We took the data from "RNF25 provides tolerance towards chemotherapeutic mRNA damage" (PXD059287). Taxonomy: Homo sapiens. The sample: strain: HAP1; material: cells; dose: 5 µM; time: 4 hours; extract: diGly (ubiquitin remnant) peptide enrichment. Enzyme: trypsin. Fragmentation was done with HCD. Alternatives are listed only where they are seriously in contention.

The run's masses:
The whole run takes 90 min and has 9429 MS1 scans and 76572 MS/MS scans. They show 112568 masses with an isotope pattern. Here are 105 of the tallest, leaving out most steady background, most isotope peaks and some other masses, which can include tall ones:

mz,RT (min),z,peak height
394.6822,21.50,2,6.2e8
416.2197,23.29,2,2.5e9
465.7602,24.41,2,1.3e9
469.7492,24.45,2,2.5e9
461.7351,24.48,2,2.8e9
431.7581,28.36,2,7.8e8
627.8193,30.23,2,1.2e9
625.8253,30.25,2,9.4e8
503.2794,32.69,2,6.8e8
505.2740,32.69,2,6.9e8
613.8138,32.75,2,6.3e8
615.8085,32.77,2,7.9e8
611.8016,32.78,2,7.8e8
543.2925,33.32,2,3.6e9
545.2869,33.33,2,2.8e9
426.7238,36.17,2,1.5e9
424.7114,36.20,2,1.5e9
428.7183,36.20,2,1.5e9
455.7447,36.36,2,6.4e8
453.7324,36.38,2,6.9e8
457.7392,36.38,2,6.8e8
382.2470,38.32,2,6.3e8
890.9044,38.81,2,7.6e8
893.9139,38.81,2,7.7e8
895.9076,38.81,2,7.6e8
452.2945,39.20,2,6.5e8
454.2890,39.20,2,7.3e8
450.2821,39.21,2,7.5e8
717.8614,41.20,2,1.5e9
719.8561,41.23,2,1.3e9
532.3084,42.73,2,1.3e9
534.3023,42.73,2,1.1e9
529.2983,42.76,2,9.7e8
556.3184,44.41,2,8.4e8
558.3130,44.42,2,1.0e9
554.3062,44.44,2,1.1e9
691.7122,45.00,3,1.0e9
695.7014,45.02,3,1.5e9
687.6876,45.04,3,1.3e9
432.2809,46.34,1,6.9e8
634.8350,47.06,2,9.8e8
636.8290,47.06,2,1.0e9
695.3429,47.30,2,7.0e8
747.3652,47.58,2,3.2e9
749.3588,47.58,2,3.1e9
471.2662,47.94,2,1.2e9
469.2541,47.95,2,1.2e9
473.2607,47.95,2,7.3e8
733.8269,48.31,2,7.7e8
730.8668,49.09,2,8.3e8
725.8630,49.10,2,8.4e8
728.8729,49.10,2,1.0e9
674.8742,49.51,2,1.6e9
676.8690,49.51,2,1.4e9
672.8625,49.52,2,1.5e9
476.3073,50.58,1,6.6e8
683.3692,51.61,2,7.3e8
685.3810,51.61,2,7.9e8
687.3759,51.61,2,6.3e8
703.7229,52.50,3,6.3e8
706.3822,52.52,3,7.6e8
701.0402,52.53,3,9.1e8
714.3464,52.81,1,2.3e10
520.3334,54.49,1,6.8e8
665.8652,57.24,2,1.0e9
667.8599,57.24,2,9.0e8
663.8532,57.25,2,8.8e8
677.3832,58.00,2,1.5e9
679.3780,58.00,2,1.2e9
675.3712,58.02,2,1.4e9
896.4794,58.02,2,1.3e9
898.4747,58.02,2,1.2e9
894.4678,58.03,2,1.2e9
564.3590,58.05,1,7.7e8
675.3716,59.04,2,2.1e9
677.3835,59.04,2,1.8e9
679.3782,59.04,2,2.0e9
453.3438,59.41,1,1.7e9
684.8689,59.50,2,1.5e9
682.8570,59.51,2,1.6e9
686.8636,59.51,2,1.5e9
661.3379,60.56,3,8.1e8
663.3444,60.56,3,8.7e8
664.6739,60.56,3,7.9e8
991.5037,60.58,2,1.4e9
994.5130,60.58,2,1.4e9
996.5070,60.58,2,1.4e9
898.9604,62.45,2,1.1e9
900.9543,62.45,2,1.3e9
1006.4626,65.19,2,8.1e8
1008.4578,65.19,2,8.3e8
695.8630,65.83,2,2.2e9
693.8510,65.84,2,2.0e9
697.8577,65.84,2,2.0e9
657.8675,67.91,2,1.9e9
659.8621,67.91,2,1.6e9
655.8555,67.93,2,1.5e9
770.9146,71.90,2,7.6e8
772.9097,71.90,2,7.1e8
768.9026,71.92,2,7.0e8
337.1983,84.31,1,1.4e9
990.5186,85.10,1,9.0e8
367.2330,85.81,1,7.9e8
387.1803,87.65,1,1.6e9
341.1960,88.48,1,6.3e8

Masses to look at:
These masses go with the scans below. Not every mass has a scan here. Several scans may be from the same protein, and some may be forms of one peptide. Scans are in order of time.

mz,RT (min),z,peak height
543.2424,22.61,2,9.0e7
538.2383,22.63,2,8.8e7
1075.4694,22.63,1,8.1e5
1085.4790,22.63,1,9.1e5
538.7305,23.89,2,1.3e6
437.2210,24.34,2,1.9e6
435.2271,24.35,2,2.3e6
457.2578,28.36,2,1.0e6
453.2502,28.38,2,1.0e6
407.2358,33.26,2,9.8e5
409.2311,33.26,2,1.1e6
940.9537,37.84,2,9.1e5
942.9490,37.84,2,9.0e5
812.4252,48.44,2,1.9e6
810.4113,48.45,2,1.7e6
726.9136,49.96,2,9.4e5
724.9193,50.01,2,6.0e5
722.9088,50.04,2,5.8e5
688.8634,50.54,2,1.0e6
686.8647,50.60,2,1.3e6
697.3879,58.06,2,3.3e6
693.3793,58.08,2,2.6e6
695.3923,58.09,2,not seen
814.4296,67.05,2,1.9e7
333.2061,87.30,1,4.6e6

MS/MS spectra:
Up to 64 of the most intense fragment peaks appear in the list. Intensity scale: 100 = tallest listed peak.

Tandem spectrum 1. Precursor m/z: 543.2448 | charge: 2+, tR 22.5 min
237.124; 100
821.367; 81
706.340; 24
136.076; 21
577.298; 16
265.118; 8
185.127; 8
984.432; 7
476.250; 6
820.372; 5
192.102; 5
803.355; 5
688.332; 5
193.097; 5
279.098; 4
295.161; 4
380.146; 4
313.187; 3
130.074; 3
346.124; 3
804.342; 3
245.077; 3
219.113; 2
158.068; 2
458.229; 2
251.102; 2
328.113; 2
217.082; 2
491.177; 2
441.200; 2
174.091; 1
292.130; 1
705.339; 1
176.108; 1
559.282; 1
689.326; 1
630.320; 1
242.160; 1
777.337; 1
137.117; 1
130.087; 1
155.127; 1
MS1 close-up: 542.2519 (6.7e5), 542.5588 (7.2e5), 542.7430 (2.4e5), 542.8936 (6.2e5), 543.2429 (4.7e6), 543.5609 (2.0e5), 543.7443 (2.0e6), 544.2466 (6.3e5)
Best match: TYDETYQR(+10.01)
Match probability: 99%
Other candidates: none in contention
Identified fragments: 185.13 -> y1 | 313.19 -> y2 | 476.25 -> y3 | 577.30 -> y4 | 706.34 -> y5 | 821.37 -> y6 | 984.43 -> y7 | 265.12 -> b2 | 380.15 -> b3 | 559.28 -> y4-H2O | 688.33 -> y5-H2O | 803.36 -> y6-H2O | 804.34 -> y6-NH3 | 491.18 -> b4-H2O | 237.12 -> a2 | 217.08 -> internal DE-CO | 245.08 -> internal DE | 251.10 -> internal YD-CO | 279.10 -> internal YD | 292.13 -> internal YQ | 328.11 -> internal DET-H2O | 346.12 -> internal DET | 136.08 -> immonium Y

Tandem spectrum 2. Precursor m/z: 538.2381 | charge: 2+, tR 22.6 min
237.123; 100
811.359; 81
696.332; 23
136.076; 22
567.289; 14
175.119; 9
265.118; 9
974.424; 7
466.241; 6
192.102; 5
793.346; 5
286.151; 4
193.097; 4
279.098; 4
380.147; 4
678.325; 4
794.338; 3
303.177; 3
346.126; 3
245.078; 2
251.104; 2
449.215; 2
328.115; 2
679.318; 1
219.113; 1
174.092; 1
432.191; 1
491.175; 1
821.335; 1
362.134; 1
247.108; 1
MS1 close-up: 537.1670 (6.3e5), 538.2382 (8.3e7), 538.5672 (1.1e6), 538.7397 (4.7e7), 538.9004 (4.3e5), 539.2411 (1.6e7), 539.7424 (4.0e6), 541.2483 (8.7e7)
Against scan 1, the neutral mass is about 10.01 Da lighter. Recurring here: that scan's b2 and b3. Shifted by that mass: that scan's y1 to 175.12, y2 to 303.18, y3 to 466.24, y4 to 567.29, y5 to 696.33.
Best match: TYDETYQR
Match probability: 99%
Other candidates: none in contention
Identified fragments: 175.12 -> y1 | 303.18 -> y2 | 466.24 -> y3 | 567.29 -> y4 | 696.33 -> y5 | 811.36 -> y6 | 974.42 -> y7 | 265.12 -> b2 | 380.15 -> b3 | 286.15 -> y2-NH3 | 449.22 -> y3-NH3 | 678.33 -> y5-H2O | 793.35 -> y6-H2O | 794.34 -> y6-NH3 | 247.11 -> b2-H2O | 362.13 -> b3-H2O | 491.18 -> b4-H2O | 237.12 -> a2 | 245.08 -> internal DE | 251.10 -> internal YD-CO | 279.10 -> internal YD | 328.12 -> internal DET-H2O | 346.13 -> internal DET | 136.08 -> immonium Y

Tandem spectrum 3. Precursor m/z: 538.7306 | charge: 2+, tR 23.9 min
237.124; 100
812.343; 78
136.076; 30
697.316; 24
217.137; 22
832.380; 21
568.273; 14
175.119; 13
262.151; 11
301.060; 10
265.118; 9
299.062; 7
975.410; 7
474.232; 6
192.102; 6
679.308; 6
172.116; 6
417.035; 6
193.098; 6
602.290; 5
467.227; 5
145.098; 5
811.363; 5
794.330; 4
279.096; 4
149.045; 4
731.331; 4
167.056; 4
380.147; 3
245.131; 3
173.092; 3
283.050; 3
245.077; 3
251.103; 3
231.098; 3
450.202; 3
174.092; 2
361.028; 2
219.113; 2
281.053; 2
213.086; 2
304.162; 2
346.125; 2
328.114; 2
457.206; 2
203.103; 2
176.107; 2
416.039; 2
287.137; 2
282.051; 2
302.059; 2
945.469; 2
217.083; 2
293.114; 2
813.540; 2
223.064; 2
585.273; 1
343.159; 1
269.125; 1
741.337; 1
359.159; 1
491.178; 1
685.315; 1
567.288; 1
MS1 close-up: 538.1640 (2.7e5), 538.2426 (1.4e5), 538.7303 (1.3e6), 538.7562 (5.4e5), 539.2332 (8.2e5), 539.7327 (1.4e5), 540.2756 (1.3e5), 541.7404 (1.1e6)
Relative to scan 2, this peptide measures about 0.98 Da heavier. Recurring here: that scan's b2, b3 and y1. Moved by the same mass: scan 2's y2 to 304.16, y3 to 467.23, y4 to 568.27, y5 to 697.32, y6 to 812.34.
Best match: TYDETYQ(+0.98)R
Match probability: 99%
Other candidates: none in contention
Identified fragments: 175.12 -> y1 | 304.16 -> y2 | 467.23 -> y3 | 568.27 -> y4 | 697.32 -> y5 | 812.34 -> y6 | 975.41 -> y7 | 265.12 -> b2 | 380.15 -> b3 | 287.14 -> y2-NH3 | 450.20 -> y3-NH3 | 679.31 -> y5-H2O | 794.33 -> y6-H2O | 491.18 -> b4-H2O | 237.12 -> a2 | 203.10 -> internal ET-CO | 213.09 -> internal ET-H2O | 217.08 -> internal DE-CO | 231.10 -> internal ET | 245.08 -> internal DE | 251.10 -> internal YD-CO | 279.10 -> internal YD | 293.11 -> internal YQ(+0.98) | 328.11 -> internal DET-H2O | 346.13 -> internal DET | 136.08 -> immonium Y

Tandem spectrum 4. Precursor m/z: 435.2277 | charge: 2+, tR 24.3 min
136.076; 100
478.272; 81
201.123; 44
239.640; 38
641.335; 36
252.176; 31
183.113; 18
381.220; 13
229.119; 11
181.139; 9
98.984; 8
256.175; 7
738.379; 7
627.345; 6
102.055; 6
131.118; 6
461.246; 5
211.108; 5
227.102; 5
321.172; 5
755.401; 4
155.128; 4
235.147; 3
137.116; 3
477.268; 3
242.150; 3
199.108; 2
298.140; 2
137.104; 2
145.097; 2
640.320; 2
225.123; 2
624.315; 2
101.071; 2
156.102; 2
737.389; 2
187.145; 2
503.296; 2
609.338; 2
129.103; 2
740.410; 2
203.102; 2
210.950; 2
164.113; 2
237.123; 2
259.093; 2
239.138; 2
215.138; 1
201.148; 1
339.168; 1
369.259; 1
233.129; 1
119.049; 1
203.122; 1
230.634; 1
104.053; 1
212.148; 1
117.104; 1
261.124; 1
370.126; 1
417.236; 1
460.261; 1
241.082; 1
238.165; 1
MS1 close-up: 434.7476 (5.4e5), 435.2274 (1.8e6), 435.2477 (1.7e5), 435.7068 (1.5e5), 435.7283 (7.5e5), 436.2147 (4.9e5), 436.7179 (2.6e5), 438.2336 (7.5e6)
Best match: EVYPEAR(+6.02)
Match probability: 99%
Other candidates: none in contention
Identified fragments: 181.14 -> y1 | 252.18 -> y2 | 381.22 -> y3 | 478.27 -> y4 | 239.64 -> y4(2+) | 641.34 -> y5 | 321.17 -> y5(2+) | 740.41 -> y6 | 229.12 -> b2 | 164.11 -> y1-NH3 | 235.15 -> y2-NH3 | 460.26 -> y4-H2O | 461.25 -> y4-NH3 | 230.63 -> y4-H2O(2+) | 624.32 -> y5-NH3 | 211.11 -> b2-H2O | 102.06 -> a1 | 201.12 -> a2 | 199.11 -> internal PE-CO | 227.10 -> internal PE | 233.13 -> internal YP-CO | 261.12 -> internal YP | 298.14 -> internal PEA | 136.08 -> immonium Y

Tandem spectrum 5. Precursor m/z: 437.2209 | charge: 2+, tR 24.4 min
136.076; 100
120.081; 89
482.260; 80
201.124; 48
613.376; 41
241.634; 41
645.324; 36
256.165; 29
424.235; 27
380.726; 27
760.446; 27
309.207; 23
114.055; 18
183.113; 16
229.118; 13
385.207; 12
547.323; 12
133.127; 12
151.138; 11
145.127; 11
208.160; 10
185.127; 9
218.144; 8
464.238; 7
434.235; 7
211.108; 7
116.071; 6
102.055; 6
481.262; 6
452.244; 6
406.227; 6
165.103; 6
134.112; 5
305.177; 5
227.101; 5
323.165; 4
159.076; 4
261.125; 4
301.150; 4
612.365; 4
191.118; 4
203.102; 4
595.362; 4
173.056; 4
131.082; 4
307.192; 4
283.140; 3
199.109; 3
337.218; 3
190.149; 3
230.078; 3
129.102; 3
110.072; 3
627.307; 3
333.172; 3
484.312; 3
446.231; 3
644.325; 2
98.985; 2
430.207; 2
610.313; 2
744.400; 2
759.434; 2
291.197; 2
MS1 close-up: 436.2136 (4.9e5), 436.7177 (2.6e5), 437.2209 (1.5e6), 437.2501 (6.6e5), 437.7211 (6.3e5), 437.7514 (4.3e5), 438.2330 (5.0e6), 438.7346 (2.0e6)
Relative to scan 4, the neutral mass is about 3.99 Da heavier. Shared peaks include scan 4's b2. Moved by the same mass, divided by the ion's charge: that scan's y1 to 185.13, y2 to 256.17, y3 to 385.21, y4 to 482.26, y4(2+) to 241.63.
Best match: EVYPEAR(+10.01)
Match probability: 99%
Other candidates: none in contention
Identified fragments: 185.13 -> y1 | 256.17 -> y2 | 385.21 -> y3 | 482.26 -> y4 | 241.63 -> y4(2+) | 645.32 -> y5 | 323.17 -> y5(2+) | 744.40 -> y6 | 229.12 -> b2 | 627.31 -> y5-H2O | 211.11 -> b2-H2O | 102.06 -> a1 | 201.12 -> a2 | 199.11 -> internal PE-CO | 227.10 -> internal PE | 261.13 -> internal YP | 136.08 -> immonium Y

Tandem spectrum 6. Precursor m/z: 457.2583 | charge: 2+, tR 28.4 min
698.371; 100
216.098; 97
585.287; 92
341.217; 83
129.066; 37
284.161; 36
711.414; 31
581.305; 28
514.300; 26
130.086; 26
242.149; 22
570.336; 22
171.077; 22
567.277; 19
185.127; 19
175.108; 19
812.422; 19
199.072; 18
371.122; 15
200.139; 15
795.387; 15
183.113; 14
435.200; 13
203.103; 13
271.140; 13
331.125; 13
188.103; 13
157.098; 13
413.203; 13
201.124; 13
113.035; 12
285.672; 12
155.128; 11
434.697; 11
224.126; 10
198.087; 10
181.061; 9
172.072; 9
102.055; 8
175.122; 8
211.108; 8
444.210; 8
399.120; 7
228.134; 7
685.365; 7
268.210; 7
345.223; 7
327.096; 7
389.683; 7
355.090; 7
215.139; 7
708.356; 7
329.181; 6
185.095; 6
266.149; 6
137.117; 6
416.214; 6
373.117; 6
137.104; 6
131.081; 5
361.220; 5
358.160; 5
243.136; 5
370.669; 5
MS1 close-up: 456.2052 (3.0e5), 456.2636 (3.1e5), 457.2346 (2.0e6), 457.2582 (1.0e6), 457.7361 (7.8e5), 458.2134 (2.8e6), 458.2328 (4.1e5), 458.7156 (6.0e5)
Best match: TTSENILK(+8.01)
Match probability: 30%
Other candidates: none in contention
Identified fragments: 155.13 -> y1 | 268.21 -> y2 | 711.41 -> y6 | 203.10 -> b2 | 137.12 -> y1-H2O | 185.10 -> b2-H2O | 175.11 -> a2 | 102.06 -> immonium E

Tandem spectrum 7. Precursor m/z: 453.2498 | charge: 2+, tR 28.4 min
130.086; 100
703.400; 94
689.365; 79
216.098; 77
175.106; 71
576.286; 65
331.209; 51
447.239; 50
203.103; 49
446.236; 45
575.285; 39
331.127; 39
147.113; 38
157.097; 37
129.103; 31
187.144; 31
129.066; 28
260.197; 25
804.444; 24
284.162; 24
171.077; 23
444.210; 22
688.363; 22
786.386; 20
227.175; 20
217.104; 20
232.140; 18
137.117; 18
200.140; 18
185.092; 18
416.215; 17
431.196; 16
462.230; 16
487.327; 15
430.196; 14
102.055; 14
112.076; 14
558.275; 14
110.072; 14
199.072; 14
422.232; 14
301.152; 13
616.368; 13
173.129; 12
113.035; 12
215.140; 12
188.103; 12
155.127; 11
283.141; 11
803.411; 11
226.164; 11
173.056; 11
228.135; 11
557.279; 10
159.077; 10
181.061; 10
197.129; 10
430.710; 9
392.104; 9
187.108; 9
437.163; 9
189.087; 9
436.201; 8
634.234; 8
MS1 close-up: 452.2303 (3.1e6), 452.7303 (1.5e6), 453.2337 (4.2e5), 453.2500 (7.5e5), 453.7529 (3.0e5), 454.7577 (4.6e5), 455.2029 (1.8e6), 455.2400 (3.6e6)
Best match: TTSENILK
Match probability: 99%
Other candidates: none in contention
Identified fragments: 147.11 -> y1 | 260.20 -> y2 | 487.33 -> y4 | 616.37 -> y5 | 703.40 -> y6 | 804.44 -> y7 | 203.10 -> b2 | 129.10 -> y1-H2O | 130.09 -> y1-NH3 | 185.09 -> b2-H2O | 175.11 -> a2 | 331.13 -> internal SEN | 444.21 -> internal SENI | 102.06 -> immonium E

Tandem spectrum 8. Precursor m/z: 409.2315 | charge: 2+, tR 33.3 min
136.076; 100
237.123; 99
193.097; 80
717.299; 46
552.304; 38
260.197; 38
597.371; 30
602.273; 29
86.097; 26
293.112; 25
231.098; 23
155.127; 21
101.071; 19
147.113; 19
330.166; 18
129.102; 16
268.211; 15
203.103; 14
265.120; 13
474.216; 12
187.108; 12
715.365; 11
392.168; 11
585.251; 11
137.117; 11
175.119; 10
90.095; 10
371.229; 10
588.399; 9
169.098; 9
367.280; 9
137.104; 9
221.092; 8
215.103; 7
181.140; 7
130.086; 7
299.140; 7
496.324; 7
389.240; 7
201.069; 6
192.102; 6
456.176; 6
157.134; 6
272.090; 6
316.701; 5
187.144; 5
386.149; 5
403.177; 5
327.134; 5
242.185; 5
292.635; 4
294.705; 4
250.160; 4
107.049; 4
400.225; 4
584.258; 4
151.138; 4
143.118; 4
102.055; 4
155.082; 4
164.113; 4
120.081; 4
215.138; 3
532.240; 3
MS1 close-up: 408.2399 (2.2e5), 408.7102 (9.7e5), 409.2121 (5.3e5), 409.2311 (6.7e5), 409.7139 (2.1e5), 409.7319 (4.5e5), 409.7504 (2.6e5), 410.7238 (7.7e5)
Best match: GYTEVLK(+8.01)
Match probability: 80%
Other candidates: none in contention
Identified fragments: 155.13 -> y1 | 268.21 -> y2 | 367.28 -> y3 | 496.32 -> y4 | 597.37 -> y5 | 221.09 -> b2 | 137.12 -> y1-H2O | 532.24 -> b5-H2O | 193.10 -> a2 | 400.23 -> parent-H2O(2+) | 330.17 -> internal TEV | 86.10 -> immonium L/I | 102.06 -> immonium E | 136.08 -> immonium Y

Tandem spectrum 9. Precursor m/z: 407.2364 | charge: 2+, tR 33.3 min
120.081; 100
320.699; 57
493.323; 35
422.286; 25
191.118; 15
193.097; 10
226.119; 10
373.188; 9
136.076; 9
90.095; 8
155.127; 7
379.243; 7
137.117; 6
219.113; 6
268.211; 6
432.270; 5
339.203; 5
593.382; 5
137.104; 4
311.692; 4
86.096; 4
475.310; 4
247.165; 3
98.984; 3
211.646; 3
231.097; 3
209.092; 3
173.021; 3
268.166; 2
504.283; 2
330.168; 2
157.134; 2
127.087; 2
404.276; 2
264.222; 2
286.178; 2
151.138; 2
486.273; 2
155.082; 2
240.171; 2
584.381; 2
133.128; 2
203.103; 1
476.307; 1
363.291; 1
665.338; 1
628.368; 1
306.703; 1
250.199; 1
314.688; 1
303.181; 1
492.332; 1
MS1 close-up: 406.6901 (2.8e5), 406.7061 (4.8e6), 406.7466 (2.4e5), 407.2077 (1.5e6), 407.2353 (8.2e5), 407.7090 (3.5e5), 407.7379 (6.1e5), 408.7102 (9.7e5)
Best match: GYTEVLK(+4.03)
Match probability: 85%
Other candidates: none in contention
Identified fragments: 151.14 -> y1 | 264.22 -> y2 | 363.29 -> y3 | 492.33 -> y4 | 593.38 -> y5 | 133.13 -> y1-H2O | 475.31 -> y4-NH3 | 193.10 -> a2 | 86.10 -> immonium L/I | 136.08 -> immonium Y

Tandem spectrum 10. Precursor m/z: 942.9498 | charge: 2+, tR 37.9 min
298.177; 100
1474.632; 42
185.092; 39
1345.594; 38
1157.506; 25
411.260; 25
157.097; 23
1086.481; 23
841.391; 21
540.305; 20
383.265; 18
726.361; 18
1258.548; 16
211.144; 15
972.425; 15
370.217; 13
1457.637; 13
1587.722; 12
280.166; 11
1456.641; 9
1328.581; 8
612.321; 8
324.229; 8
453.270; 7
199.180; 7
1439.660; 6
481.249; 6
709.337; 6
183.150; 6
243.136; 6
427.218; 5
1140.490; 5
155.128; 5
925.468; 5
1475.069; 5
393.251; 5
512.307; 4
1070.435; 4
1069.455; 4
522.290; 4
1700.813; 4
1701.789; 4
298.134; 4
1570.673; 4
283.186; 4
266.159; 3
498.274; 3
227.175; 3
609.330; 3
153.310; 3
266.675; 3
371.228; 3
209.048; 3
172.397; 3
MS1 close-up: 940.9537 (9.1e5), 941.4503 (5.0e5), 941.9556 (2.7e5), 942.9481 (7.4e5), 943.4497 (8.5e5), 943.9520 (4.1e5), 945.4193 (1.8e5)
Best match: SPLIESTANMDNNQSQK(+8.01)
Match probability: 99%
Other candidates: none in contention
Identified fragments: 155.13 -> y1 | 283.19 -> y2 | 370.22 -> y3 | 498.27 -> y4 | 612.32 -> y5 | 726.36 -> y6 | 841.39 -> y7 | 972.43 -> y8 | 1086.48 -> y9 | 1157.51 -> y10 | 1258.55 -> y11 | 1345.59 -> y12 | 1474.63 -> y13 | 1587.72 -> y14 | 1700.81 -> y15 | 185.09 -> b2 | 298.18 -> b3 | 411.26 -> b4 | 540.31 -> b5 | 266.16 -> y2-NH3 | 481.25 -> y4-NH3 | 709.34 -> y6-NH3 | 1069.46 -> y9-NH3 | 1140.49 -> y10-NH3 | 1328.58 -> y12-NH3 | 1456.64 -> y13-H2O | 1570.67 -> y14-NH3 | 280.17 -> b3-H2O | 393.25 -> b4-H2O | 522.29 -> b5-H2O | 609.33 -> b6-H2O | 157.10 -> a2 | 383.27 -> a4 | 512.31 -> a5 | 183.15 -> internal PL-CO | 199.18 -> internal LI-CO | 211.14 -> internal PL | 227.18 -> internal LI | 243.14 -> internal IE | 324.23 -> internal PLI | 453.27 -> internal PLIE | 1457.64 -> y13-H2O 13C

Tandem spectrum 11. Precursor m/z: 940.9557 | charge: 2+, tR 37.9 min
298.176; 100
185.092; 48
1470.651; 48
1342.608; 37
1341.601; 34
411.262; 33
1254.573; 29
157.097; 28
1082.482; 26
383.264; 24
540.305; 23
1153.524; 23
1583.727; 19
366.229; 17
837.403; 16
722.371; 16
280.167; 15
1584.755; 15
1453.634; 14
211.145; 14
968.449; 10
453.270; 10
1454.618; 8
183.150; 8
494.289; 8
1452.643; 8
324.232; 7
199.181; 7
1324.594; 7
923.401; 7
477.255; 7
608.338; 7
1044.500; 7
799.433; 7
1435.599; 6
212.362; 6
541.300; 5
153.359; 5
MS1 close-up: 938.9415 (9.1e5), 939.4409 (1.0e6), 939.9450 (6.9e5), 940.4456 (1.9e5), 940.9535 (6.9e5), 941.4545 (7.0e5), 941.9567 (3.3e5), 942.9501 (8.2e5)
Compared with scan 10, this peptide measures about 3.99 Da lighter. Shared peaks include that scan's b2, b3, b4 and b5. Moved by the same mass: that scan's y3 to 366.23, y4 to 494.29, y5 to 608.34, y6 to 722.37, y7 to 837.40.
Best match: SPLIESTANMDNNQSQK(+4.03)
Match probability: 99%
Other candidates: none in contention
Identified fragments: 366.23 -> y3 | 494.29 -> y4 | 608.34 -> y5 | 722.37 -> y6 | 837.40 -> y7 | 968.45 -> y8 | 1082.48 -> y9 | 1153.52 -> y10 | 1254.57 -> y11 | 1341.60 -> y12 | 1470.65 -> y13 | 1583.73 -> y14 | 185.09 -> b2 | 298.18 -> b3 | 411.26 -> b4 | 540.31 -> b5 | 799.43 -> b8 | 1044.50 -> b10 | 477.26 -> y4-NH3 | 1324.59 -> y12-NH3 | 1452.64 -> y13-H2O | 1453.63 -> y13-NH3 | 280.17 -> b3-H2O | 157.10 -> a2 | 383.26 -> a4 | 183.15 -> internal PL-CO | 211.15 -> internal PL | 324.23 -> internal PLI | 453.27 -> internal PLIE | 1342.61 -> y12 13C

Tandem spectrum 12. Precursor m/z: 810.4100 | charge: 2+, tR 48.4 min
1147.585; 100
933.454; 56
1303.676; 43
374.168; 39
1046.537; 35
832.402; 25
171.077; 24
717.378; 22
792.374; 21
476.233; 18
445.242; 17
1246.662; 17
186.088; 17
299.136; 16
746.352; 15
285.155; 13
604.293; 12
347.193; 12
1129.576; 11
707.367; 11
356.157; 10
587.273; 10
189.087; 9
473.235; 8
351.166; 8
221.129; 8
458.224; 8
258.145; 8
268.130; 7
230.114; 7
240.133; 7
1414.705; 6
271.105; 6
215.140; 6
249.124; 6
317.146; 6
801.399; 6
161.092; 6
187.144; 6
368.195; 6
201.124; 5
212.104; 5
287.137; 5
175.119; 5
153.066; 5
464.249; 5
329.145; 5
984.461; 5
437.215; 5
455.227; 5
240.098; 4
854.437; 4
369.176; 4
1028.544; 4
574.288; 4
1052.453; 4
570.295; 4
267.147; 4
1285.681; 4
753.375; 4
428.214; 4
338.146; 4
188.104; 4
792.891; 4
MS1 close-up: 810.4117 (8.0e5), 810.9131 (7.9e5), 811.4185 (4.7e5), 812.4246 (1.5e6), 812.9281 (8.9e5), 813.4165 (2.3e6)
Best match: STQGVTLTDLQEAEK
Match probability: 99%
Other candidates: none in contention
Identified fragments: 347.19 -> y3 | 476.23 -> y4 | 604.29 -> y5 | 717.38 -> y6 | 832.40 -> y7 | 933.45 -> y8 | 1046.54 -> y9 | 1147.59 -> y10 | 1246.66 -> y11 | 1303.68 -> y12 | 189.09 -> b2 | 317.15 -> b3 | 374.17 -> b4 | 473.24 -> b5 | 574.29 -> b6 | 258.15 -> y2-H2O | 458.22 -> y4-H2O | 587.27 -> y5-NH3 | 1129.58 -> y10-H2O | 1414.71 -> y13-NH3 | 707.37 -> y13-H2O(2+) | 171.08 -> b2-H2O | 299.14 -> b3-H2O | 356.16 -> b4-H2O | 455.23 -> b5-H2O | 161.09 -> a2 | 445.24 -> a5 | 801.40 -> parent-H2O(2+) | 186.09 -> internal QG | 187.14 -> internal TL-CO | 201.12 -> internal VT | 212.10 -> internal TQ-H2O | 215.14 -> internal TL | 230.11 -> internal TQ | 285.16 -> internal QGV | 287.14 -> internal TQG | 329.15 -> internal QEA

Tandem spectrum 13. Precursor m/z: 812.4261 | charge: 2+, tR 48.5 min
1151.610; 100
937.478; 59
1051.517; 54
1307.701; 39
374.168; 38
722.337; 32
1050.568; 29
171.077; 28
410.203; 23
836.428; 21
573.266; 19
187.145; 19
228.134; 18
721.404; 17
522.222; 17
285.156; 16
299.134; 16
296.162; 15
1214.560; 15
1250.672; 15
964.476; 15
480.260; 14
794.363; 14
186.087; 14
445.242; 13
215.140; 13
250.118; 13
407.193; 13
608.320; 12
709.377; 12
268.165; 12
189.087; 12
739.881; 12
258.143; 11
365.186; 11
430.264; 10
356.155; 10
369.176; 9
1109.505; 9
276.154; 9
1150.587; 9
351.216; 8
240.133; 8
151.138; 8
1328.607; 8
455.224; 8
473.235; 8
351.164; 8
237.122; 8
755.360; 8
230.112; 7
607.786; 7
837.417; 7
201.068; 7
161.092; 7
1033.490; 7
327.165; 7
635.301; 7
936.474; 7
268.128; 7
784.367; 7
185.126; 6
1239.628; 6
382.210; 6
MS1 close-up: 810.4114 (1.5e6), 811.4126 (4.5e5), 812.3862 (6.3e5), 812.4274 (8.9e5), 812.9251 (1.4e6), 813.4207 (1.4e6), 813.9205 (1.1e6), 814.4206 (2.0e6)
Relative to scan 12, this peptide measures about 4.03 Da heavier. Shared peaks include scan 12's b2, b4 and b5. Moved by the same mass: scan 12's y3 to 351.22, y4 to 480.26, y5 to 608.32, y6 to 721.40, y7 to 836.43.
Best match: STQGVTLTDLQEAEK(+4.03)
Match probability: 99%
Other candidates: none in contention
Identified fragments: 151.14 -> y1 | 351.22 -> y3 | 480.26 -> y4 | 608.32 -> y5 | 721.40 -> y6 | 836.43 -> y7 | 937.48 -> y8 | 1050.57 -> y9 | 1151.61 -> y10 | 1250.67 -> y11 | 1307.70 -> y12 | 189.09 -> b2 | 374.17 -> b4 | 473.24 -> b5 | 410.20 -> y7-NH3(2+) | 709.38 -> y13-H2O(2+) | 171.08 -> b2-H2O | 299.13 -> b3-H2O | 356.16 -> b4-H2O | 455.22 -> b5-H2O | 161.09 -> a2 | 445.24 -> a5 | 186.09 -> internal QG | 187.15 -> internal TL-CO | 215.14 -> internal TL | 230.11 -> internal TQ | 240.13 -> internal GVT-H2O | 258.14 -> internal GVT | 285.16 -> internal QGV

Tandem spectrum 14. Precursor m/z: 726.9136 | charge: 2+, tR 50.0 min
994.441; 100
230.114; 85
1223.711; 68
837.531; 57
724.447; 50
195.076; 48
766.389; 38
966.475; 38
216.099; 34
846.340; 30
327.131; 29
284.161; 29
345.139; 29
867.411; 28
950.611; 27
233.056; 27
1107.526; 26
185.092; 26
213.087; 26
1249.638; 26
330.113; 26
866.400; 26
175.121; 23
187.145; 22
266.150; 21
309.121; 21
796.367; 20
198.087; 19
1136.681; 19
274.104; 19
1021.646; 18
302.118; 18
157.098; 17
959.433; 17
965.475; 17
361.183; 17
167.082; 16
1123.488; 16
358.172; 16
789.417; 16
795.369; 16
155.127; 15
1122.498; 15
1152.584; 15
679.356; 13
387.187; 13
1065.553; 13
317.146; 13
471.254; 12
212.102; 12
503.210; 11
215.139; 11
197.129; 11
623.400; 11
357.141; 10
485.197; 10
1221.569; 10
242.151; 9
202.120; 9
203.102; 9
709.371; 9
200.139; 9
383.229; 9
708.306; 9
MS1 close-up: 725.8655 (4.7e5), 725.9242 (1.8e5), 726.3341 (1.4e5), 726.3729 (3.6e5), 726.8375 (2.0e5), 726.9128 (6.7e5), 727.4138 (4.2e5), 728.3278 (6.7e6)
Best match: TQSDAIITQQLVK(+8.01)
Match probability: 99%
Other candidates: none in contention
Identified fragments: 155.13 -> y1 | 623.40 -> y5 | 724.45 -> y6 | 837.53 -> y7 | 950.61 -> y8 | 1021.65 -> y9 | 1136.68 -> y10 | 1223.71 -> y11 | 230.11 -> b2 | 317.15 -> b3 | 503.21 -> b5 | 212.10 -> b2-H2O | 213.09 -> b2-NH3 | 485.20 -> b5-H2O | 202.12 -> a2 | 274.10 -> internal SDA | 358.17 -> internal TQQ | 387.19 -> internal SDAI | 471.25 -> internal ITQQ

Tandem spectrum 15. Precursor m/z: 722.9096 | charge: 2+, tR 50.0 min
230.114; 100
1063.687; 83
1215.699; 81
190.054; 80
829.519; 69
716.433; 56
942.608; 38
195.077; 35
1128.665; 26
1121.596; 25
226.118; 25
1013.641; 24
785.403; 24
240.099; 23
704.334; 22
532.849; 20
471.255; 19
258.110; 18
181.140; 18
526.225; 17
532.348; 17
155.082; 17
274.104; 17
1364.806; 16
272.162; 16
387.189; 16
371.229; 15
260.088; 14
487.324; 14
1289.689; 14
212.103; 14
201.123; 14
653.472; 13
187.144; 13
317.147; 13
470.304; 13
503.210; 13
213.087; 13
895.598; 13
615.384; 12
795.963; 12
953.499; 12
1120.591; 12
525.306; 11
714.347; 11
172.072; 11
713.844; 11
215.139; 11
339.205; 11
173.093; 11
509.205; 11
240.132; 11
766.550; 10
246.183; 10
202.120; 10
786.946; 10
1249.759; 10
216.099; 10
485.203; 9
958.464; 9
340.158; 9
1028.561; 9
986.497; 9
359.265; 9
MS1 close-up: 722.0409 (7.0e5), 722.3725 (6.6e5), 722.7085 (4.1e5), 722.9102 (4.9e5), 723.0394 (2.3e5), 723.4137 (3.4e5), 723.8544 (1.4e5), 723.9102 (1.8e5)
Against scan 14, this peptide measures about 8.01 Da lighter. The peaks in common include that scan's b2, b3 and b5. Moved by the same mass: scan 14's y5 to 615.38, y6 to 716.43, y7 to 829.52, y8 to 942.61, y9 to 1013.64.
Best match: TQSDAIITQQLVK
Match probability: 99%
Other candidates: none in contention
Identified fragments: 246.18 -> y2 | 359.27 -> y3 | 487.32 -> y4 | 615.38 -> y5 | 716.43 -> y6 | 829.52 -> y7 | 942.61 -> y8 | 1013.64 -> y9 | 1128.67 -> y10 | 1215.70 -> y11 | 230.11 -> b2 | 317.15 -> b3 | 503.21 -> b5 | 470.30 -> y4-NH3 | 212.10 -> b2-H2O | 213.09 -> b2-NH3 | 485.20 -> b5-H2O | 202.12 -> a2 | 274.10 -> internal SDA | 387.19 -> internal SDAI | 471.26 -> internal ITQQ

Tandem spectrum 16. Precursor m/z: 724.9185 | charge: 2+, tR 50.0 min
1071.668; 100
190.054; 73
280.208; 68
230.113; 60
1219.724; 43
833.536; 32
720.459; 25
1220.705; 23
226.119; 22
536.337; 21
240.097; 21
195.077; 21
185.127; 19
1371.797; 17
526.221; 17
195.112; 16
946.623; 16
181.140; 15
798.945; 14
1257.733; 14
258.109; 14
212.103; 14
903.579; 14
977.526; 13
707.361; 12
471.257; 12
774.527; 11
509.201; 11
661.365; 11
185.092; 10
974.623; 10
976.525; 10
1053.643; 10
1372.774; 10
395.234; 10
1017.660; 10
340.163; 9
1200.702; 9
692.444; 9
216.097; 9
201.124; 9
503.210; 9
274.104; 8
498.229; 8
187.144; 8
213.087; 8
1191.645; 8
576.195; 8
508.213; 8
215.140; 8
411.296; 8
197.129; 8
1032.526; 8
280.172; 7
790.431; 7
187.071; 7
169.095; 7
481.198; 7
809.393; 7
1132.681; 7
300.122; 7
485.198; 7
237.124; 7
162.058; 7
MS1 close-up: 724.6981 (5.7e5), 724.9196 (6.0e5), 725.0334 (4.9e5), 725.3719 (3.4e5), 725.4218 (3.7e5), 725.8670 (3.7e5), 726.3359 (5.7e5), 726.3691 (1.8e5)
Against scan 15, this peptide measures about 4.02 Da heavier. Shared peaks include that scan's b2 and b5. Shifted by that mass: scan 15's y6 to 720.46, y7 to 833.54, y8 to 946.62, y9 to 1017.66, y10 to 1132.68.
Best match: TQSDAIITQQLVK(+4.03)
Match probability: 99%
Other candidates: none in contention
Identified fragments: 720.46 -> y6 | 833.54 -> y7 | 946.62 -> y8 | 1017.66 -> y9 | 1132.68 -> y10 | 1219.72 -> y11 | 230.11 -> b2 | 503.21 -> b5 | 212.10 -> b2-H2O | 213.09 -> b2-NH3 | 300.12 -> b3-NH3 | 485.20 -> b5-H2O | 274.10 -> internal SDA | 471.26 -> internal ITQQ

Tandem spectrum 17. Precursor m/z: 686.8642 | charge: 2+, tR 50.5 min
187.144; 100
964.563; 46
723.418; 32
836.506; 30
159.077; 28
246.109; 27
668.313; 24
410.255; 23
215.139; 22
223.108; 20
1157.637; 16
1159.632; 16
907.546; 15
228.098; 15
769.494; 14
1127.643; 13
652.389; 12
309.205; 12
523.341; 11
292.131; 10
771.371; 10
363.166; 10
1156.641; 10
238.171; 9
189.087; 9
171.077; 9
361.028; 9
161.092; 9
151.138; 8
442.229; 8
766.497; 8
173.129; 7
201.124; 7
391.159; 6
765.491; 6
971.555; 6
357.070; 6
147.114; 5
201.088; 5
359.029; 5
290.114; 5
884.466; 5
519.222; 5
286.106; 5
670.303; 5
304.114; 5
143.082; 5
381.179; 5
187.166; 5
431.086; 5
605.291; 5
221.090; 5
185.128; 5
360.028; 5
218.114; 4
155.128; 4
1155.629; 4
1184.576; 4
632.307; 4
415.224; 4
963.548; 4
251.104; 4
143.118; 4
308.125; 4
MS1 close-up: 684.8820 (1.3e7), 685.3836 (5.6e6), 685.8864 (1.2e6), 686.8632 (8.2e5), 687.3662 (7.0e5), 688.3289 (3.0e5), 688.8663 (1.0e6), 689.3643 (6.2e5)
Best match: TGSYGALAEITASK(+4.03)
Match probability: 99%
Other candidates: none in contention
Identified fragments: 151.14 -> y1 | 238.17 -> y2 | 309.21 -> y3 | 410.26 -> y4 | 523.34 -> y5 | 652.39 -> y6 | 723.42 -> y7 | 836.51 -> y8 | 907.55 -> y9 | 964.56 -> y10 | 159.08 -> b2 | 246.11 -> b3 | 228.10 -> b3-H2O | 391.16 -> b4-H2O | 519.22 -> b6-H2O | 632.31 -> b7-H2O | 218.11 -> a3 | 185.13 -> internal AL | 187.14 -> internal IT-CO | 201.09 -> internal AE | 215.14 -> internal IT | 223.11 -> internal SY-CO | 251.10 -> internal SY | 290.11 -> internal GSY-H2O | 292.13 -> internal YGA | 308.13 -> internal GSY

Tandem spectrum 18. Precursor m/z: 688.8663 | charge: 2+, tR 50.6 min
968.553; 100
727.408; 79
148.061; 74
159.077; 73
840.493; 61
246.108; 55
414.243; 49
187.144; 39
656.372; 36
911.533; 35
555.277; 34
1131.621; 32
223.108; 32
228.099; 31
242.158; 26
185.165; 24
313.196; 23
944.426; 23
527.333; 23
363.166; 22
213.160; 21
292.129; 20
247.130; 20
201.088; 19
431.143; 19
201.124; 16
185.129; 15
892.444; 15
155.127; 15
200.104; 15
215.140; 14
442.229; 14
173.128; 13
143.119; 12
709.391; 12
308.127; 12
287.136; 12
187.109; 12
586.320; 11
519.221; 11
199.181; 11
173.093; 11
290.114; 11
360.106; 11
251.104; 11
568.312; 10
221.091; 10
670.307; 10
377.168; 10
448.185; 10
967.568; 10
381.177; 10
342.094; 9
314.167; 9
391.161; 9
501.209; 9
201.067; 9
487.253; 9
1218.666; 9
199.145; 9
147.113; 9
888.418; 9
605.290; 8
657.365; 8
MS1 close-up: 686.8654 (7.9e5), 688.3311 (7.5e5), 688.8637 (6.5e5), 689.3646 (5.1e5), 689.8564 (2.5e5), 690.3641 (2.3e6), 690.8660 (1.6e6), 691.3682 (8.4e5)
Compared with scan 17, this peptide measures about 4.00 Da heavier. Shared peaks include scan 17's b2 and b3. Shifted by that mass: scan 17's y5 to 527.33, y7 to 727.41, y8 to 840.49, y9 to 911.53, y10 to 968.55.
Best match: TGSYGALAEITASK(+8.01)
Match probability: 99%
Other candidates: none in contention
Identified fragments: 155.13 -> y1 | 242.16 -> y2 | 313.20 -> y3 | 414.24 -> y4 | 527.33 -> y5 | 656.37 -> y6 | 727.41 -> y7 | 840.49 -> y8 | 911.53 -> y9 | 968.55 -> y10 | 1131.62 -> y11 | 1218.67 -> y12 | 159.08 -> b2 | 246.11 -> b3 | 709.39 -> y7-H2O | 228.10 -> b3-H2O | 391.16 -> b4-H2O | 448.19 -> b5-H2O | 519.22 -> b6-H2O | 173.09 -> internal TA | 185.13 -> internal AL | 187.14 -> internal IT-CO | 201.09 -> internal AE | 215.14 -> internal IT | 221.09 -> internal YG | 223.11 -> internal SY-CO | 251.10 -> internal SY | 290.11 -> internal GSY-H2O | 292.13 -> internal YGA | 308.13 -> internal GSY

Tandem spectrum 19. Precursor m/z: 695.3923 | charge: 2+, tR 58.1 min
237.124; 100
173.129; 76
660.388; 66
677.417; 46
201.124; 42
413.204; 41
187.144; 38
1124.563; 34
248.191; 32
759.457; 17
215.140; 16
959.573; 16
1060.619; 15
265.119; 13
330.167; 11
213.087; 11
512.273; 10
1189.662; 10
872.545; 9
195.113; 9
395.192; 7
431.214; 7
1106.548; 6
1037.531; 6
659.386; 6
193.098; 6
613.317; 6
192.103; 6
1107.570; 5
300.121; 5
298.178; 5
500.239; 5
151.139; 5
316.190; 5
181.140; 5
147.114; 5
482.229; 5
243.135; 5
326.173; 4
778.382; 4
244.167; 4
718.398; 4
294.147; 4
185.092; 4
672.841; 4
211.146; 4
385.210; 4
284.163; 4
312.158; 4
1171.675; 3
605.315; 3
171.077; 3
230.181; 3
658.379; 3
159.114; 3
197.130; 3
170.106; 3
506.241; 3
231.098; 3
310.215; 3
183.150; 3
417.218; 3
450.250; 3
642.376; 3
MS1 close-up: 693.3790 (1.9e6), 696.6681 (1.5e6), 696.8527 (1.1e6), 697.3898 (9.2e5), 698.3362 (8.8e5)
Best match: SLETSLVPLSDPK(+4.03)
Match probability: 99%
Other candidates: none in contention
Identified fragments: 151.14 -> y1 | 248.19 -> y2 | 450.25 -> y4 | 660.39 -> y6 | 759.46 -> y7 | 872.55 -> y8 | 959.57 -> y9 | 1060.62 -> y10 | 1189.66 -> y11 | 201.12 -> b2 | 330.17 -> b3 | 431.21 -> b4 | 230.18 -> y2-H2O | 642.38 -> y6-H2O | 312.16 -> b3-H2O | 413.20 -> b4-H2O | 500.24 -> b5-H2O | 613.32 -> b6-H2O | 173.13 -> a2 | 183.15 -> internal PL-CO | 185.09 -> internal DP-CO | 197.13 -> internal VP | 211.15 -> internal PL | 213.09 -> internal DP | 215.14 -> internal LE-CO | 231.10 -> internal ET | 243.14 -> internal LE | 298.18 -> internal PLS | 300.12 -> internal SDP | 310.22 -> internal LVP

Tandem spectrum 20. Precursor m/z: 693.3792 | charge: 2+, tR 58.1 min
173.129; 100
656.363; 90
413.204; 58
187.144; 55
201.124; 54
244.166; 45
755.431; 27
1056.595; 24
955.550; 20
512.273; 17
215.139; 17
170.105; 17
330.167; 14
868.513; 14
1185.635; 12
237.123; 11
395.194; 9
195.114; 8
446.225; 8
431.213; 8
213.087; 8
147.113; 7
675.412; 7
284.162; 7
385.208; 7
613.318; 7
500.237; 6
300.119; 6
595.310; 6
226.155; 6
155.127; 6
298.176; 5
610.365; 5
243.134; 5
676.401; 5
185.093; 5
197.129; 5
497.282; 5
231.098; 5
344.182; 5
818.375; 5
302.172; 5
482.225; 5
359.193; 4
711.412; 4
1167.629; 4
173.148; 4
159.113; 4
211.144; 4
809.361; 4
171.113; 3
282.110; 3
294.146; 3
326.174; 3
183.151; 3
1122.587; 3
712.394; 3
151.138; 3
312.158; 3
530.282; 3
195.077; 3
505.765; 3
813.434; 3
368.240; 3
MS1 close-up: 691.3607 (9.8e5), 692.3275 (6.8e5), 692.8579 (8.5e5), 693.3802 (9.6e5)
Against scan 19, this peptide measures about 4.03 Da lighter. The peaks in common include that scan's b2, b3 and b4. Shifted by that mass: that scan's y1 to 147.11, y2 to 244.17, y4 to 446.23, y6 to 656.36, y7 to 755.43.
Best match: SLETSLVPLSDPK
Match probability: 99%
Other candidates: none in contention
Identified fragments: 147.11 -> y1 | 244.17 -> y2 | 359.19 -> y3 | 446.23 -> y4 | 656.36 -> y6 | 755.43 -> y7 | 868.51 -> y8 | 955.55 -> y9 | 1056.60 -> y10 | 1185.64 -> y11 | 201.12 -> b2 | 330.17 -> b3 | 431.21 -> b4 | 226.16 -> y2-H2O | 1167.63 -> y11-H2O | 312.16 -> b3-H2O | 413.20 -> b4-H2O | 500.24 -> b5-H2O | 613.32 -> b6-H2O | 712.39 -> b7-H2O | 173.13 -> a2 | 302.17 -> a3 | 183.15 -> internal PL-CO | 185.09 -> internal DP-CO | 197.13 -> internal VP | 211.14 -> internal PL | 213.09 -> internal DP | 215.14 -> internal LE-CO | 231.10 -> internal ET | 243.13 -> internal LE | 282.11 -> internal SDP-H2O | 298.18 -> internal PLS | 300.12 -> internal SDP | 326.17 -> internal LET-H2O | 344.18 -> internal LET

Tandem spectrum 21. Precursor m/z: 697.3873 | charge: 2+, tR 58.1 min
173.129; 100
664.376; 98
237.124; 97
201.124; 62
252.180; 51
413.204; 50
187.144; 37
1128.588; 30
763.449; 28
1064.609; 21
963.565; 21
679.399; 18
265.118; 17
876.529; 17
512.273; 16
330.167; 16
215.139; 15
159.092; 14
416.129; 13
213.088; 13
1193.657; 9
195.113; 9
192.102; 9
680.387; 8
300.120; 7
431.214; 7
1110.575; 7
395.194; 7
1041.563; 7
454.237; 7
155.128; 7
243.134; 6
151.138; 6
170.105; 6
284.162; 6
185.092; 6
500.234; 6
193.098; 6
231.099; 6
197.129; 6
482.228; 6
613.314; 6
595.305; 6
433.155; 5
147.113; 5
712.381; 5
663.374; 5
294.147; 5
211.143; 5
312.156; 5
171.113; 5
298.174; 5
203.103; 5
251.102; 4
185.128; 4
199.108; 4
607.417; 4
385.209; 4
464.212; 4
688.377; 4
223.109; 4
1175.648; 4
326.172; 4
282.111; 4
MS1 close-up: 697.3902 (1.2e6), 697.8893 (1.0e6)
Against scan 20, this peptide measures about 8.02 Da heavier. Recurring here: that scan's b2, b3 and b4. Shifted by that mass: that scan's y1 to 155.13, y2 to 252.18, y4 to 454.24, y6 to 664.38, y7 to 763.45.
Best match: SLETSLVPLSDPK(+8.01)
Match probability: 99%
Other candidates: none in contention
Identified fragments: 155.13 -> y1 | 252.18 -> y2 | 454.24 -> y4 | 664.38 -> y6 | 763.45 -> y7 | 876.53 -> y8 | 963.57 -> y9 | 1064.61 -> y10 | 1193.66 -> y11 | 201.12 -> b2 | 330.17 -> b3 | 431.21 -> b4 | 1175.65 -> y11-H2O | 312.16 -> b3-H2O | 413.20 -> b4-H2O | 500.23 -> b5-H2O | 613.31 -> b6-H2O | 712.38 -> b7-H2O | 173.13 -> a2 | 688.38 -> parent-H2O(2+) | 185.09 -> internal DP-CO | 197.13 -> internal VP | 203.10 -> internal ET-CO | 211.14 -> internal PL | 213.09 -> internal DP | 215.14 -> internal LE-CO | 231.10 -> internal ET | 243.13 -> internal LE | 282.11 -> internal SDP-H2O | 298.17 -> internal PLS | 300.12 -> internal SDP

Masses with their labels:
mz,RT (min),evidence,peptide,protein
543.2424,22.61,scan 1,TYDETYQR(+10.01),PPP1R12A
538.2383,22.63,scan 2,TYDETYQR,PPP1R12A
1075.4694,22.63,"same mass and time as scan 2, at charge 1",TYDETYQR,PPP1R12A
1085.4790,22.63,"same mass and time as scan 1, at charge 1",TYDETYQR(+10.01),PPP1R12A
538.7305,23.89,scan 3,TYDETYQ(+0.98)R,PPP1R12A
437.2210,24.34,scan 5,EVYPEAR(+10.01),SAP18
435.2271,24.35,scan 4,EVYPEAR(+6.02),SAP18
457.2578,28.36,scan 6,TTSENILK(+8.01) (only a guess),"ZNF518A, if the peptide is right"
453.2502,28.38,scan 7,TTSENILK,ZNF518A
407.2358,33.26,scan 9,GYTEVLK(+4.03),PPP1R12A
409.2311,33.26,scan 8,GYTEVLK(+8.01) (uncertain),"PPP1R12A, if the peptide is right"
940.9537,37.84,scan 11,SPLIESTANMDNNQSQK(+4.03),PPP1R12A
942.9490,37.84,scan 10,SPLIESTANMDNNQSQK(+8.01),PPP1R12A
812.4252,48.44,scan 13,STQGVTLTDLQEAEK(+4.03),PPP1R12A
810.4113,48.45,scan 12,STQGVTLTDLQEAEK,PPP1R12A
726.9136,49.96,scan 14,TQSDAIITQQLVK(+8.01),ZNF518A
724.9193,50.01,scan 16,TQSDAIITQQLVK(+4.03),ZNF518A
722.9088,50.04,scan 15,TQSDAIITQQLVK,ZNF518A
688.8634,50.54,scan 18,TGSYGALAEITASK(+8.01),PPP1R12A
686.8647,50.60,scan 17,TGSYGALAEITASK(+4.03),PPP1R12A
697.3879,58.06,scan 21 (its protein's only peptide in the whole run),SLETSLVPLSDPK(+8.01),GALK1 (rests on one peptide)
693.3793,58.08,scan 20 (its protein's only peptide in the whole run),SLETSLVPLSDPK,GALK1 (rests on one peptide)
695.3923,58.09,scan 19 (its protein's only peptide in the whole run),SLETSLVPLSDPK(+4.03),GALK1 (rests on one peptide)
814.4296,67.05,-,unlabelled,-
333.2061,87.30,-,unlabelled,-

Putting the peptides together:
- Scans 1, 2, 3, 9, 10, 11, 12, 13, 17 and 18: 5 peptides of Protein phosphatase 1 regulatory subunit 12A (PPP1R12A, O14974). These scans cover residues 210-216, 299-315, 443-456, 695-709 and 761-768 of its 1030 residues. Scan 8 may belong here too.
- Scans 7, 14, 15 and 16: 2 peptides of Zinc finger protein 518A (ZNF518A, Q6AHZ1). These scans cover residues 890-902 and 1439-1446 of its 1483 residues. Scan 6 may belong here too.